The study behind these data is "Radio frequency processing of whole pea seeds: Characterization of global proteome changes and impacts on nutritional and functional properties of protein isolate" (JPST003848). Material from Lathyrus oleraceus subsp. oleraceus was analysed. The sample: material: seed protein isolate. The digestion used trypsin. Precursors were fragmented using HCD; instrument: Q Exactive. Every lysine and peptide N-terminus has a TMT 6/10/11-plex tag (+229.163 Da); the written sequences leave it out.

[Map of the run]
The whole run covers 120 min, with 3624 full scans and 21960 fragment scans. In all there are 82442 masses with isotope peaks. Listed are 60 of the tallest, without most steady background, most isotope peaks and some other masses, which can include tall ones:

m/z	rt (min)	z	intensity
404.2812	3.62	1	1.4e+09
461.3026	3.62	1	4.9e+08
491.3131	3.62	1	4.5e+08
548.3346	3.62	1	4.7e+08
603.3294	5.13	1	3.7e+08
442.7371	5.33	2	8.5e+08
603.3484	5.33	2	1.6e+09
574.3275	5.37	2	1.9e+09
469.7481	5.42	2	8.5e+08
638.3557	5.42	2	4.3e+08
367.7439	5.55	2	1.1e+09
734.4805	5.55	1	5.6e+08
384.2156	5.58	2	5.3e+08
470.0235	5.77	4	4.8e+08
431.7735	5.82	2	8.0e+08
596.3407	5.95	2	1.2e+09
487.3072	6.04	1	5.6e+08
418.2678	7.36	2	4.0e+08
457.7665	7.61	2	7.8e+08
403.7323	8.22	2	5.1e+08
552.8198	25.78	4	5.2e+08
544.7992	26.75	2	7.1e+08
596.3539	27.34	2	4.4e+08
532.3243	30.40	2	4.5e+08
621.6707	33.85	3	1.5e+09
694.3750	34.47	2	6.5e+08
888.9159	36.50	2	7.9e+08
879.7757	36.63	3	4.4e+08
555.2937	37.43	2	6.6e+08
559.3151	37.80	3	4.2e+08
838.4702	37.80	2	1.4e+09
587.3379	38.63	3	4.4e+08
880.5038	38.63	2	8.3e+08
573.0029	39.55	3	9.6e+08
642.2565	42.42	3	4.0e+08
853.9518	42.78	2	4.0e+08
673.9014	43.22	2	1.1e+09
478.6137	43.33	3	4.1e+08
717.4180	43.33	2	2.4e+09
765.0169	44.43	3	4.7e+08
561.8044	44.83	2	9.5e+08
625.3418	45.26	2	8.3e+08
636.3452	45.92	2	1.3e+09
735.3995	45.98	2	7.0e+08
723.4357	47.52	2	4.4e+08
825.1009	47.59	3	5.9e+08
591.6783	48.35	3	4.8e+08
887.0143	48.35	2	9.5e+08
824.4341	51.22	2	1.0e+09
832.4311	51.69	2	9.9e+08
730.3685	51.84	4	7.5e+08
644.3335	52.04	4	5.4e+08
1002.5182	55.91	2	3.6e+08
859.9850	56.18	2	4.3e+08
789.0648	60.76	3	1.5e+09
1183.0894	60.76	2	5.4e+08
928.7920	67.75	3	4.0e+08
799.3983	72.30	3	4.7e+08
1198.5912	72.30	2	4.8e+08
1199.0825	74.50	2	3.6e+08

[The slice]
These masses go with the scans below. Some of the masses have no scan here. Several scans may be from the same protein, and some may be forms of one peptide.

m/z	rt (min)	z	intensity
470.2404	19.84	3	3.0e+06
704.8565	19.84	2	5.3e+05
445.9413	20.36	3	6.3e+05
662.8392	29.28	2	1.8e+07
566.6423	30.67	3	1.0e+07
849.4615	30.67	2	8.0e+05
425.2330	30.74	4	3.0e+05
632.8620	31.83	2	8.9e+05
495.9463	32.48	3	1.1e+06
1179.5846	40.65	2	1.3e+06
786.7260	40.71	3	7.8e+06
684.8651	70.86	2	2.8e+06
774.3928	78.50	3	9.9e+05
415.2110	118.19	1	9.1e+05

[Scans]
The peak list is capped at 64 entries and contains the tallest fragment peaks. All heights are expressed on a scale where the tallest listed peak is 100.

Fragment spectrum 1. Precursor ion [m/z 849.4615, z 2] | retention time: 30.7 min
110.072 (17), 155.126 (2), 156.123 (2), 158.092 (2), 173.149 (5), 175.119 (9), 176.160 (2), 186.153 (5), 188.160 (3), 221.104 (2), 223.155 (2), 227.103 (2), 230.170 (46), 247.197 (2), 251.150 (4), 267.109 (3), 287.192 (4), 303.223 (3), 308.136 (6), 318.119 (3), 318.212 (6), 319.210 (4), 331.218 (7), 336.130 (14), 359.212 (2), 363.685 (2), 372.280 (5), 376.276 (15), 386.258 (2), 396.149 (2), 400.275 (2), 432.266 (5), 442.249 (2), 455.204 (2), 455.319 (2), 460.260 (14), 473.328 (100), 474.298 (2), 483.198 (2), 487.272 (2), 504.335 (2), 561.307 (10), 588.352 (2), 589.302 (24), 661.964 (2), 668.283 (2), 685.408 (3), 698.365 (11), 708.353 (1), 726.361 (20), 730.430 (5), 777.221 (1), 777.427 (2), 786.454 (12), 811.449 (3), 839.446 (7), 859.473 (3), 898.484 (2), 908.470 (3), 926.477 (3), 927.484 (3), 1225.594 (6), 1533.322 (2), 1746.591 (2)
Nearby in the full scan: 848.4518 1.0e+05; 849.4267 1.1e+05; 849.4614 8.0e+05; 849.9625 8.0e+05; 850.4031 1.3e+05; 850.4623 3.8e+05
Call: TEEHLSSPDPK, 99%
Source protein: TMEM205-like domain-containing protein (KIW84_074683, A0A9D4ZYX6)
Peak identities: 110.072 (imm H); 223.155 (internal HL-CO); 230.170 (tag ion); 251.150 (internal HL); 267.109 (internal EH); 303.223 (a1); 331.218 (b1); 376.276 (y1); 396.149 (internal EEH); 432.266 (a2); 442.249 (b2-H2O); 455.319 (y2-H2O); 460.260 (b2); 473.328 (y2); 561.307 (a3); 588.352 (y3); 589.302 (b3); 685.408 (y4); 698.365 (a4); 708.353 (b4-H2O); 726.361 (b4); 811.449 (a5); 839.446 (b5); 859.473 (y6); 898.484 (a6); 908.470 (b6-H2O); 926.477 (b6); 927.484 (b6 isotope); 1225.594 (b9)

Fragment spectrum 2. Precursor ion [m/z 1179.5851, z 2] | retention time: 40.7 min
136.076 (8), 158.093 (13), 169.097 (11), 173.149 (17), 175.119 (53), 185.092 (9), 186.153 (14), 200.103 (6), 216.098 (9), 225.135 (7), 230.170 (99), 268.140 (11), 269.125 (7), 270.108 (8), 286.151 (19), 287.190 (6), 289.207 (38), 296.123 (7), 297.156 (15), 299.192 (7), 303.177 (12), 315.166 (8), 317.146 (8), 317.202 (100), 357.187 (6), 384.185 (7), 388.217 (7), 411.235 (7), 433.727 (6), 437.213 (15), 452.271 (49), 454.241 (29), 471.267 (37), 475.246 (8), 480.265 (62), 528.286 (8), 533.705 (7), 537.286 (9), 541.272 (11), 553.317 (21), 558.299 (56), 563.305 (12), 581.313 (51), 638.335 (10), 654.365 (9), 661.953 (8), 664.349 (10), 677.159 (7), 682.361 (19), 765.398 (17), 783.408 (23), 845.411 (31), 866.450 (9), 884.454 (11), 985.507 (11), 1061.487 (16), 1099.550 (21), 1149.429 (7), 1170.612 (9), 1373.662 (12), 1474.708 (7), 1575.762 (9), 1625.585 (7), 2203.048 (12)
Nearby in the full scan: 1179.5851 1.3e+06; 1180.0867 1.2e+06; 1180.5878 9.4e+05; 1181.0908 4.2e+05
Call: SYTTTTTNVVSEGTESPAQR, 99%
Source protein: TMEM205-like domain-containing protein (KIW84_074683, A0A9D4ZYX6)
Peak identities: 136.076 (imm Y); 158.093 (y1-NH3); 169.097 (internal PA); 175.119 (y1); 185.092 (internal SP); 200.103 (internal AQ); 216.098 (internal TN); 230.170 (tag ion); 286.151 (y2-NH3); 289.207 (a1); 297.156 (internal PAQ); 303.177 (y2); 315.166 (internal TNV); 317.146 (internal TTN); 317.202 (b1); 357.187 (y3-NH3); 384.185 (internal SPAQ); 452.271 (a2); 454.241 (y4-NH3); 471.267 (y4); 480.265 (b2); 541.272 (y5-NH3); 553.317 (a3); 558.299 (y5); 563.305 (b3-H2O); 581.313 (b3); 654.365 (a4); 664.349 (b4-H2O); 682.361 (b4); 765.398 (b5-H2O); 783.408 (b5); 845.411 (y8); 866.450 (b6-H2O); 884.454 (b6); 985.507 (b7); 1061.487 (y10); 1099.550 (b8); 1373.662 (y13); 1474.708 (y14); 1575.762 (y15)

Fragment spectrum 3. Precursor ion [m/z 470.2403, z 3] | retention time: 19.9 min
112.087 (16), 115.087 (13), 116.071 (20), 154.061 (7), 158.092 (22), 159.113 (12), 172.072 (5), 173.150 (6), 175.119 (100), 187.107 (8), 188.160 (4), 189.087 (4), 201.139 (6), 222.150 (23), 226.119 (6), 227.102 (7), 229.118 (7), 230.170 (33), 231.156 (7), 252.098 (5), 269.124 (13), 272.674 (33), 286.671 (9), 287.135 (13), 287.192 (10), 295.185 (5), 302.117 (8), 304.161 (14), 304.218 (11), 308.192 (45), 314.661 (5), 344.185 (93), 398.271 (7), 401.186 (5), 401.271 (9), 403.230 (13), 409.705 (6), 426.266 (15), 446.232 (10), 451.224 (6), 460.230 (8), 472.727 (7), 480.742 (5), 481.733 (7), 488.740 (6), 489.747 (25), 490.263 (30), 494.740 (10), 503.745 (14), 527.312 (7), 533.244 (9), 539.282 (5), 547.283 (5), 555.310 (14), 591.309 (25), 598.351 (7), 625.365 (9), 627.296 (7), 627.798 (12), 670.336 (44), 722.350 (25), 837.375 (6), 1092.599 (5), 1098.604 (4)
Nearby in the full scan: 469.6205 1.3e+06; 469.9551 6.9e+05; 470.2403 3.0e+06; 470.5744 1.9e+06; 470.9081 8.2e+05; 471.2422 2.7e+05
Call: GREDMTSVER, 99%
Source protein: TMEM205-like domain-containing protein (KIW84_074683, A0A9D4ZYX6)
Peak identities: 112.087 (imm R-NH3); 158.092 (y1-NH3); 159.113 (internal SV-CO); 175.119 (y1); 187.107 (internal SV); 189.087 (internal TS); 222.150 (b2++); 229.118 (internal VE); 230.170 (tag ion); 286.671 (b3++); 287.135 (y2-NH3); 287.192 (b1); 304.161 (y2); 344.185 (b4++); 403.230 (y3); 409.705 (b5++); 426.266 (b2-NH3); 451.224 (b6-H2O++); 460.230 (b6++); 490.263 (y4); 494.740 (b7-H2O++); 503.745 (b7++); 555.310 (b3-NH3); 591.309 (y5); 670.336 (b4-NH3); 722.350 (y6); 837.375 (y7)

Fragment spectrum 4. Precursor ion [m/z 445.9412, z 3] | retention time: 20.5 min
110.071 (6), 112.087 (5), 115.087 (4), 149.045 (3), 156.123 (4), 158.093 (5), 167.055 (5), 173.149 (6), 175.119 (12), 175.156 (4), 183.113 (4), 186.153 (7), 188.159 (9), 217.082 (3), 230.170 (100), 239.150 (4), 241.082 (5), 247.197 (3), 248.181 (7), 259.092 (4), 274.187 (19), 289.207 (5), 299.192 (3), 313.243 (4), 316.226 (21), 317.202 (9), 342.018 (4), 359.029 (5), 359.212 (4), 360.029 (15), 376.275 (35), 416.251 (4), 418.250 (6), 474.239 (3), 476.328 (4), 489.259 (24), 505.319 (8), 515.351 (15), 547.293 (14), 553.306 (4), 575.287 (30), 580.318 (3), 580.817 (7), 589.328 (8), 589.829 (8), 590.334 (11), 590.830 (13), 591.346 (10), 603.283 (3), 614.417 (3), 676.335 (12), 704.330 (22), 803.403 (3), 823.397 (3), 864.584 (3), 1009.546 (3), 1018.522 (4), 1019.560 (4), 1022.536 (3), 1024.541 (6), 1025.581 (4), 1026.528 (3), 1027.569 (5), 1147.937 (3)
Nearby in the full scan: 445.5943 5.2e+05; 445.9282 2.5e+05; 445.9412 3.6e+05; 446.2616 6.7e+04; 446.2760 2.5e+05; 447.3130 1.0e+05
Call: none found

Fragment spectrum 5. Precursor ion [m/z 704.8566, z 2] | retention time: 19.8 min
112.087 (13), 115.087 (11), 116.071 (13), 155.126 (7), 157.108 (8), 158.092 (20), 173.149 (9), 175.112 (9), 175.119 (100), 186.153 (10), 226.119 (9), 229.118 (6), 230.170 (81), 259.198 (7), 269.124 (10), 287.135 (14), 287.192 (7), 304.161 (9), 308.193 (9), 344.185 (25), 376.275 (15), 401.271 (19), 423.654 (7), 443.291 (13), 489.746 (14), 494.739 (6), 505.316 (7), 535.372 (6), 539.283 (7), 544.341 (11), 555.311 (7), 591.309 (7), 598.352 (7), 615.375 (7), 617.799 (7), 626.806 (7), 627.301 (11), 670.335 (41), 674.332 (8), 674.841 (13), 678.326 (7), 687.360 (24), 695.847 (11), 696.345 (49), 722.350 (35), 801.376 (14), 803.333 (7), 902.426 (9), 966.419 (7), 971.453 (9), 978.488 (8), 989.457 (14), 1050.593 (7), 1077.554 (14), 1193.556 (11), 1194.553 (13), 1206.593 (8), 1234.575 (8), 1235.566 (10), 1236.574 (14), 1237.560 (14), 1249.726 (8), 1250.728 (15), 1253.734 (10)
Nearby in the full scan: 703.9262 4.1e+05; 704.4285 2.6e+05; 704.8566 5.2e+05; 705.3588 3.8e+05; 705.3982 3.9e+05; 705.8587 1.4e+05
The same neutral mass as scan 3, in a different charge state and at about the same time. Shared peaks include scan 3's b1, y1, y2, y5 and y6.
Call: GREDMTSVER, 99%
Source protein: TMEM205-like domain-containing protein (KIW84_074683, A0A9D4ZYX6)
Peak identities: 112.087 (imm R-NH3); 157.108 (y1-H2O); 158.092 (y1-NH3); 175.119 (y1); 229.118 (internal VE); 230.170 (tag ion); 259.198 (a1); 287.135 (y2-NH3); 287.192 (b1); 304.161 (y2); 443.291 (b2); 494.739 (b7-H2O++); 544.341 (a3); 555.311 (b3-NH3); 591.309 (y5); 617.799 (b9++); 670.335 (b4-NH3); 687.360 (b4); 695.847 (prec-H2O++); 696.345 (prec-NH3++); 722.350 (y6); 801.376 (b5-NH3); 902.426 (b6-NH3); 966.419 (y8); 989.457 (b7-NH3)

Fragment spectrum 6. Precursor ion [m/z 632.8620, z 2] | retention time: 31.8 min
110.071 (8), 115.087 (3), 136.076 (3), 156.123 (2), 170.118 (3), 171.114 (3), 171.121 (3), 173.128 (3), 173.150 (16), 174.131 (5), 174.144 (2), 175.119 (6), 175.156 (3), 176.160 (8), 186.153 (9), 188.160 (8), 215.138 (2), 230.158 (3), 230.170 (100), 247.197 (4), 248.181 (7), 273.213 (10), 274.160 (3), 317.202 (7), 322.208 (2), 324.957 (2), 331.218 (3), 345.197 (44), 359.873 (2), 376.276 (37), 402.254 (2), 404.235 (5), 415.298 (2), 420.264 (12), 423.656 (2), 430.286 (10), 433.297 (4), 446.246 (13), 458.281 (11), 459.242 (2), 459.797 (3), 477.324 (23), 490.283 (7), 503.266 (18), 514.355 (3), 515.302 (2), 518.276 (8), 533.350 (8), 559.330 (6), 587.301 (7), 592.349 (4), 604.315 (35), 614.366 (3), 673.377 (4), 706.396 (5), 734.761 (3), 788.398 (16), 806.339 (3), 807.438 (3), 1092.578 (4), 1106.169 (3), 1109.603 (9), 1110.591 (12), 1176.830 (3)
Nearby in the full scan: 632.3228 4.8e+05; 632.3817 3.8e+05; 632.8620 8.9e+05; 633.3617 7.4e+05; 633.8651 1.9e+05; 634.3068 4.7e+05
Call: DITNDTK, 99%
Source protein: Protein cypro4 (KIW84_073193, A0A9D4VMZ6)
Peak identities: 230.170 (tag ion); 317.202 (a1); 345.197 (b1); 376.276 (y1); 430.286 (a2); 458.281 (b2); 477.324 (y2); 559.330 (b3); 592.349 (y3); 673.377 (b4); 706.396 (y4); 788.398 (b5); 807.438 (y5)

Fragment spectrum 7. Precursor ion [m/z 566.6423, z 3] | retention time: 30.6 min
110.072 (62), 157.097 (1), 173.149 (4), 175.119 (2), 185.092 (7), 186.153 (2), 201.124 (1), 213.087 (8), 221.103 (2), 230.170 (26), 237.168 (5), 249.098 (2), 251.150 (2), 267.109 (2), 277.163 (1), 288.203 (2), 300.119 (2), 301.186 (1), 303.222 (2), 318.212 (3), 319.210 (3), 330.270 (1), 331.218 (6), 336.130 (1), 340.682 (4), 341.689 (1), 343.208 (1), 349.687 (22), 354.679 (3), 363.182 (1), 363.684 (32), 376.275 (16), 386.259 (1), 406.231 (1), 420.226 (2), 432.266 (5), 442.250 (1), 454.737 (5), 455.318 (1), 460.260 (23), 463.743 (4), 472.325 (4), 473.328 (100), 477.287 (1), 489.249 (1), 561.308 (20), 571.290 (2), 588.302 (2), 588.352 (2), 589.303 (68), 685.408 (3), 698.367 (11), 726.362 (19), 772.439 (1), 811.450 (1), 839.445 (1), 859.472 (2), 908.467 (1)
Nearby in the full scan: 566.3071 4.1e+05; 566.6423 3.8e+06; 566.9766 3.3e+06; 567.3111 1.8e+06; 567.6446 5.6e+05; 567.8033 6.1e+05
Same neutral mass as scan 1, in a different charge state and at about the same time. Recurring here: that scan's b3, b4, b5, y1, y2, y3, y4 and y6.
Call: TEEHLSSPDPK, 99%
Source protein: TMEM205-like domain-containing protein (KIW84_074683, A0A9D4ZYX6)
Peak identities: 110.072 (imm H); 157.097 (internal SP-CO); 185.092 (internal SP); 201.124 (internal LS); 213.087 (internal PD); 230.170 (tag ion); 237.168 (y2++); 249.098 (internal EH-H2O); 251.150 (internal HL); 267.109 (internal EH); 300.119 (internal SPD); 303.222 (a1); 331.218 (b1); 343.208 (y4++); 354.679 (b4-H2O++); 363.684 (b4++); 376.275 (y1); 420.226 (b5++); 432.266 (a2); 442.250 (b2-H2O); 454.737 (b6-H2O++); 455.318 (y2-H2O); 460.260 (b2); 463.743 (b6++); 473.328 (y2); 561.308 (a3); 571.290 (b3-H2O); 588.352 (y3); 589.303 (b3); 685.408 (y4); 698.367 (a4); 726.362 (b4); 772.439 (y5); 811.450 (a5); 839.445 (b5); 859.472 (y6); 908.467 (b6-H2O)

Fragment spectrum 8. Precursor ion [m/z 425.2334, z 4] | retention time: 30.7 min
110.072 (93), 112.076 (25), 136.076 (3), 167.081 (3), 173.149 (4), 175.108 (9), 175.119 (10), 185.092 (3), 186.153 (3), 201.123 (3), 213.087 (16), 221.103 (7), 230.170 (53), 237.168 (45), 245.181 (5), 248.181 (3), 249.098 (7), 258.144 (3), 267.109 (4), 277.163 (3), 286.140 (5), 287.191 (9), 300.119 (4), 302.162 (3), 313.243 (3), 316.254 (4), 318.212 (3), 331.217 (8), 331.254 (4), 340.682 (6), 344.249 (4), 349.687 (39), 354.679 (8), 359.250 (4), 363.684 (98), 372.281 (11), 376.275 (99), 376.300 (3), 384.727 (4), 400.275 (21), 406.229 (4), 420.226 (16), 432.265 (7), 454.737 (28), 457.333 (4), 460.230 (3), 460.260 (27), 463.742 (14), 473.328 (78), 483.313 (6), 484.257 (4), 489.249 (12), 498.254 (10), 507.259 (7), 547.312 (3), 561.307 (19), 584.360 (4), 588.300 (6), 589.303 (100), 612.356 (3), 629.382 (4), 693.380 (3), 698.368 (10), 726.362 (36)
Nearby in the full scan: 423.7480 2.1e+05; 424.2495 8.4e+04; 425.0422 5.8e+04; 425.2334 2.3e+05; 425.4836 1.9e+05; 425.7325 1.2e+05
The same neutral mass as scan 7, at another charge and at about the same time. Shared peaks include scan 7's b3, b4, b4++, b5++, b6++, y1, y2 and y2++.
Call: TEEHLSSPDPK, 99%
Source protein: TMEM205-like domain-containing protein (KIW84_074683, A0A9D4ZYX6)
Peak identities: 110.072 (imm H); 167.081 (internal SP-H2O); 185.092 (internal SP); 201.123 (internal LS); 213.087 (internal PD); 230.170 (tag ion); 237.168 (y2++); 249.098 (internal EH-H2O); 267.109 (internal EH); 300.119 (internal SPD); 331.217 (b1); 354.679 (b4-H2O++); 359.250 (y1-NH3); 363.684 (b4++); 376.275 (y1); 420.226 (b5++); 432.265 (a2); 454.737 (b6-H2O++); 460.260 (b2); 463.742 (b6++); 473.328 (y2); 498.254 (b7-H2O++); 507.259 (b7++); 561.307 (a3); 589.303 (b3); 698.368 (a4); 726.362 (b4)

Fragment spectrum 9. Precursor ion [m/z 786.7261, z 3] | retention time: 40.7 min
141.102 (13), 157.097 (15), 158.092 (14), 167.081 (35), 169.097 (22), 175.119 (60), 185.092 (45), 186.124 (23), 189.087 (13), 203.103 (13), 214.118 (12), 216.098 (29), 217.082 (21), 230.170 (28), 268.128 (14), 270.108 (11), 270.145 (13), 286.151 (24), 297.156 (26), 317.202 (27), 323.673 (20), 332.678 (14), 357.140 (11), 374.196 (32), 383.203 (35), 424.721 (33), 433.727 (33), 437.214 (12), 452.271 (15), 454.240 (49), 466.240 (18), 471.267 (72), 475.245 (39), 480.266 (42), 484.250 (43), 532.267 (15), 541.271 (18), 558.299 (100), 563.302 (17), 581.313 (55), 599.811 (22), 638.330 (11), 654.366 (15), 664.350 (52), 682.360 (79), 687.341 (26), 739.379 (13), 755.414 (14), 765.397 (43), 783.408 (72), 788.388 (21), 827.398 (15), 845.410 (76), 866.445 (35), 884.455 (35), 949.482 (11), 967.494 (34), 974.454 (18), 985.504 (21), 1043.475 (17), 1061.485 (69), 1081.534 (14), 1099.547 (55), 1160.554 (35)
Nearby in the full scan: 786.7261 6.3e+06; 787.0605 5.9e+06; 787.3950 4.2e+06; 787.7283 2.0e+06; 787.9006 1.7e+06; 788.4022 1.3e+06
The same neutral mass as scan 2, in a different charge state and at about the same time. Shared peaks include that scan's b6, b7, b8, y1, y4, y5, y8 and y10.
Call: SYTTTTTNVVSEGTESPAQR, 99%
Source protein: TMEM205-like domain-containing protein (KIW84_074683, A0A9D4ZYX6)
Peak identities: 141.102 (internal PA-CO); 157.097 (internal SP-CO); 158.092 (y1-NH3); 167.081 (internal SP-H2O); 169.097 (internal PA); 175.119 (y1); 185.092 (internal SP); 186.124 (internal NV-CO); 189.087 (internal SE-CO); 203.103 (internal TT); 214.118 (internal NV); 216.098 (internal TN); 217.082 (internal SE); 230.170 (tag ion); 286.151 (y2-NH3); 297.156 (internal PAQ); 317.202 (b1); 452.271 (a2); 454.240 (y4-NH3); 471.267 (y4); 480.266 (b2); 541.271 (y5-NH3); 558.299 (y5); 563.302 (b3-H2O); 581.313 (b3); 654.366 (a4); 664.350 (b4-H2O); 682.360 (b4); 687.341 (y6); 755.414 (a5); 765.397 (b5-H2O); 783.408 (b5); 788.388 (y7); 827.398 (y8-H2O); 845.410 (y8); 866.445 (b6-H2O); 884.455 (b6); 967.494 (b7-H2O); 974.454 (y9); 985.504 (b7); 1043.475 (y10-H2O); 1061.485 (y10); 1081.534 (b8-H2O); 1099.547 (b8); 1160.554 (y11)

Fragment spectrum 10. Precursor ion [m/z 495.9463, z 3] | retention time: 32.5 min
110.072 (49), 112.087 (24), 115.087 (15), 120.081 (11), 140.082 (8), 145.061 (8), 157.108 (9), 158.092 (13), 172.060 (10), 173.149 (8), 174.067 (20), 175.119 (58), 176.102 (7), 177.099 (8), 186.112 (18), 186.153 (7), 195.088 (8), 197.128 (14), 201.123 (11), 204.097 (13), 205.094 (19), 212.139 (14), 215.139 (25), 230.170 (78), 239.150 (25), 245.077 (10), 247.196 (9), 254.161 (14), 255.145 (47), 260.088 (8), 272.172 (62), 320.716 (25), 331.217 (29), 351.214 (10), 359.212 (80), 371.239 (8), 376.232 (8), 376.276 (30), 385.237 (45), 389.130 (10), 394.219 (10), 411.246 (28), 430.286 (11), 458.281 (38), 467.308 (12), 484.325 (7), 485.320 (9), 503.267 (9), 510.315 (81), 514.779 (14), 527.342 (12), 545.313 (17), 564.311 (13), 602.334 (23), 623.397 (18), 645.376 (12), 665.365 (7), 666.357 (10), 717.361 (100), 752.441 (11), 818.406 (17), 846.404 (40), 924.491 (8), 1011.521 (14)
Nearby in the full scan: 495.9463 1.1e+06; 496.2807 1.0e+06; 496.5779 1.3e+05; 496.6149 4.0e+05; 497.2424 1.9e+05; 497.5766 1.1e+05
Call: EVSGDEIVRPR, 99%
Source protein: Ubiquitin carboxyl-terminal hydrolase (KIW84_056941, A0A9D5AN76)
Peak identities: 112.087 (imm R-NH3); 145.061 (internal SG); 157.108 (y1-H2O); 158.092 (y1-NH3); 175.119 (y1); 230.170 (tag ion); 245.077 (internal DE); 254.161 (y2-H2O); 255.145 (y2-NH3); 260.088 (internal SGD); 272.172 (y2); 320.716 (y5++); 331.217 (a1); 359.212 (b1); 376.232 (y6-H2O++); 385.237 (y6++); 389.130 (internal SGDE); 411.246 (y3-NH3); 430.286 (a2); 458.281 (b2); 510.315 (y4-NH3); 514.779 (y9++); 527.342 (y4); 545.313 (b3); 564.311 (y10++); 602.334 (b4); 623.397 (y5-NH3); 717.361 (b5); 752.441 (y6-NH3); 818.406 (a6); 846.404 (b6); 924.491 (y8-NH3); 1011.521 (y9-NH3)

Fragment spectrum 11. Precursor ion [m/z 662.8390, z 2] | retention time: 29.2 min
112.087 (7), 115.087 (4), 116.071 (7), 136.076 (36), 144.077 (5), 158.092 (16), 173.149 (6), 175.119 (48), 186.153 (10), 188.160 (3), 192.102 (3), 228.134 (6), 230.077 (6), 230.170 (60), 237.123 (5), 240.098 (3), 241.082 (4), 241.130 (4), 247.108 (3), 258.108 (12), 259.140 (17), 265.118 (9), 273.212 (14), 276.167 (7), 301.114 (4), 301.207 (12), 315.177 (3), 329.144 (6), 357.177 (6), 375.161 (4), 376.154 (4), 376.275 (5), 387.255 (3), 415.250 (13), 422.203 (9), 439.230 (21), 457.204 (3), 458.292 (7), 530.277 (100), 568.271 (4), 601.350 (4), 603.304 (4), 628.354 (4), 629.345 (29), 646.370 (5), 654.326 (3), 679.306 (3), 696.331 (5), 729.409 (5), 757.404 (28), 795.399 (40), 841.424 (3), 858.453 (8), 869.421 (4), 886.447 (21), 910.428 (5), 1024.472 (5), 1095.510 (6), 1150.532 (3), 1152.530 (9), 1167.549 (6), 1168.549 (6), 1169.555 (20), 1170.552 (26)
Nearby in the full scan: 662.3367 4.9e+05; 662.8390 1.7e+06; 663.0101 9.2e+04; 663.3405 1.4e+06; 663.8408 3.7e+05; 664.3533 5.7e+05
Call: ANDVQEYTR, 99%
Source protein: TMEM205-like domain-containing protein (KIW84_074683, A0A9D4ZYX6)
Peak identities: 112.087 (imm R-NH3); 136.076 (imm Y); 158.092 (y1-NH3); 175.119 (y1); 228.134 (internal VQ); 230.077 (internal ND); 230.170 (tag ion); 237.123 (internal YT-CO); 240.098 (internal QE-H2O); 247.108 (internal YT-H2O); 258.108 (internal QE); 259.140 (y2-NH3); 265.118 (internal YT); 273.212 (a1); 276.167 (y2); 301.207 (b1); 329.144 (internal NDV); 357.177 (internal VQE); 387.255 (a2); 415.250 (b2); 422.203 (y3-NH3); 439.230 (y3); 457.204 (internal NDVQ); 530.277 (b3); 568.271 (y4); 601.350 (a4); 629.345 (b4); 654.326 (prec-NH3++); 679.306 (y5-NH3); 696.331 (y5); 729.409 (a5); 757.404 (b5); 795.399 (y6); 858.453 (a6); 869.421 (b6-NH3); 886.447 (b6); 910.428 (y7); 1024.472 (y8)

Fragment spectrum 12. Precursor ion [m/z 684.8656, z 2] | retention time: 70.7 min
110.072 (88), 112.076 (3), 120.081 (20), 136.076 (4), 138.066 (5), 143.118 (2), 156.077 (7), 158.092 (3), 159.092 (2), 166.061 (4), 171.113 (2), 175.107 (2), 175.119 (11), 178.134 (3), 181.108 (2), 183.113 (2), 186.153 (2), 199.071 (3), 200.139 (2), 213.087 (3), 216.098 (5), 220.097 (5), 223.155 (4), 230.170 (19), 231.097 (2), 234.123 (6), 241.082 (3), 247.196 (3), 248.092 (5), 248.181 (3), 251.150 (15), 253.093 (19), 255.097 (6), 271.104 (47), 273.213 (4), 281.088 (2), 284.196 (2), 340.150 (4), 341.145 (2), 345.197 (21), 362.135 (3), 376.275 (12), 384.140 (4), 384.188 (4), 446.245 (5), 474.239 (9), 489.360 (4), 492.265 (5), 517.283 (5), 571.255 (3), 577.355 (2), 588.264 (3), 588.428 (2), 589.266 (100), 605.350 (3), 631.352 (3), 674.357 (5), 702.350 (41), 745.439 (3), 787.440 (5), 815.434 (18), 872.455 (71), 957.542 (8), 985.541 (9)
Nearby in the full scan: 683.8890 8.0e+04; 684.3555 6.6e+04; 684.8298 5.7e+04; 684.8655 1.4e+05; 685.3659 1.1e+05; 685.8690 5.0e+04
Call: DEDILGILHD, 99%
Source protein: Protein groES (KIW84_073325, A0A9D4VQW3)
Peak identities: 110.072 (imm H); 143.118 (internal LG-CO); 171.113 (internal LG); 223.155 (internal LH-CO); 230.170 (tag ion); 251.150 (internal LH); 253.093 (y2-H2O); 271.104 (y2); 284.196 (internal ILG); 345.197 (b1); 384.188 (y3); 446.245 (a2); 474.239 (b2); 571.255 (b3-H2O); 589.266 (b3); 674.357 (a4); 702.350 (b4); 787.440 (a5); 815.434 (b5); 872.455 (b6); 957.542 (a7); 985.541 (b7)

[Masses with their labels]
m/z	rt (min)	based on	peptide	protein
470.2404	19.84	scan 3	GREDMTSVER	TMEM205-like domain-containing protein (A0A9D4ZYX6)
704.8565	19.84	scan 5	GREDMTSVER	TMEM205-like domain-containing protein (A0A9D4ZYX6)
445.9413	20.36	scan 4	unknown	-
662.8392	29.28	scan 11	ANDVQEYTR	TMEM205-like domain-containing protein (A0A9D4ZYX6)
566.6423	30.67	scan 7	TEEHLSSPDPK	TMEM205-like domain-containing protein (A0A9D4ZYX6)
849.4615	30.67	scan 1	TEEHLSSPDPK	TMEM205-like domain-containing protein (A0A9D4ZYX6)
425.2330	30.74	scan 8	TEEHLSSPDPK	TMEM205-like domain-containing protein (A0A9D4ZYX6)
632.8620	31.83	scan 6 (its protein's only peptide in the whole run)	DITNDTK	Protein cypro4 (A0A9D4VMZ6) (rests on one peptide)
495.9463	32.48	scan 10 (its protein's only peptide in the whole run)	EVSGDEIVRPR	Ubiquitin carboxyl-terminal hydrolase (A0A9D5AN76) (rests on one peptide)
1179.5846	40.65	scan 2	SYTTTTTNVVSEGTESPAQR	TMEM205-like domain-containing protein (A0A9D4ZYX6)
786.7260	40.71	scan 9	SYTTTTTNVVSEGTESPAQR	TMEM205-like domain-containing protein (A0A9D4ZYX6)
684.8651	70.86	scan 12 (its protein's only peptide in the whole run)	DEDILGILHD	Protein groES (A0A9D4VQW3) (rests on one peptide)
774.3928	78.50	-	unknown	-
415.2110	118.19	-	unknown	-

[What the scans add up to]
- Scans 1, 2, 3, 5, 7, 8, 9 and 11: 4 peptides of TMEM205-like domain-containing protein (KIW84_074683, A0A9D4ZYX6). These scans cover residues 281-289, 446-455, 458-468 and 470-489 of its 539 residues.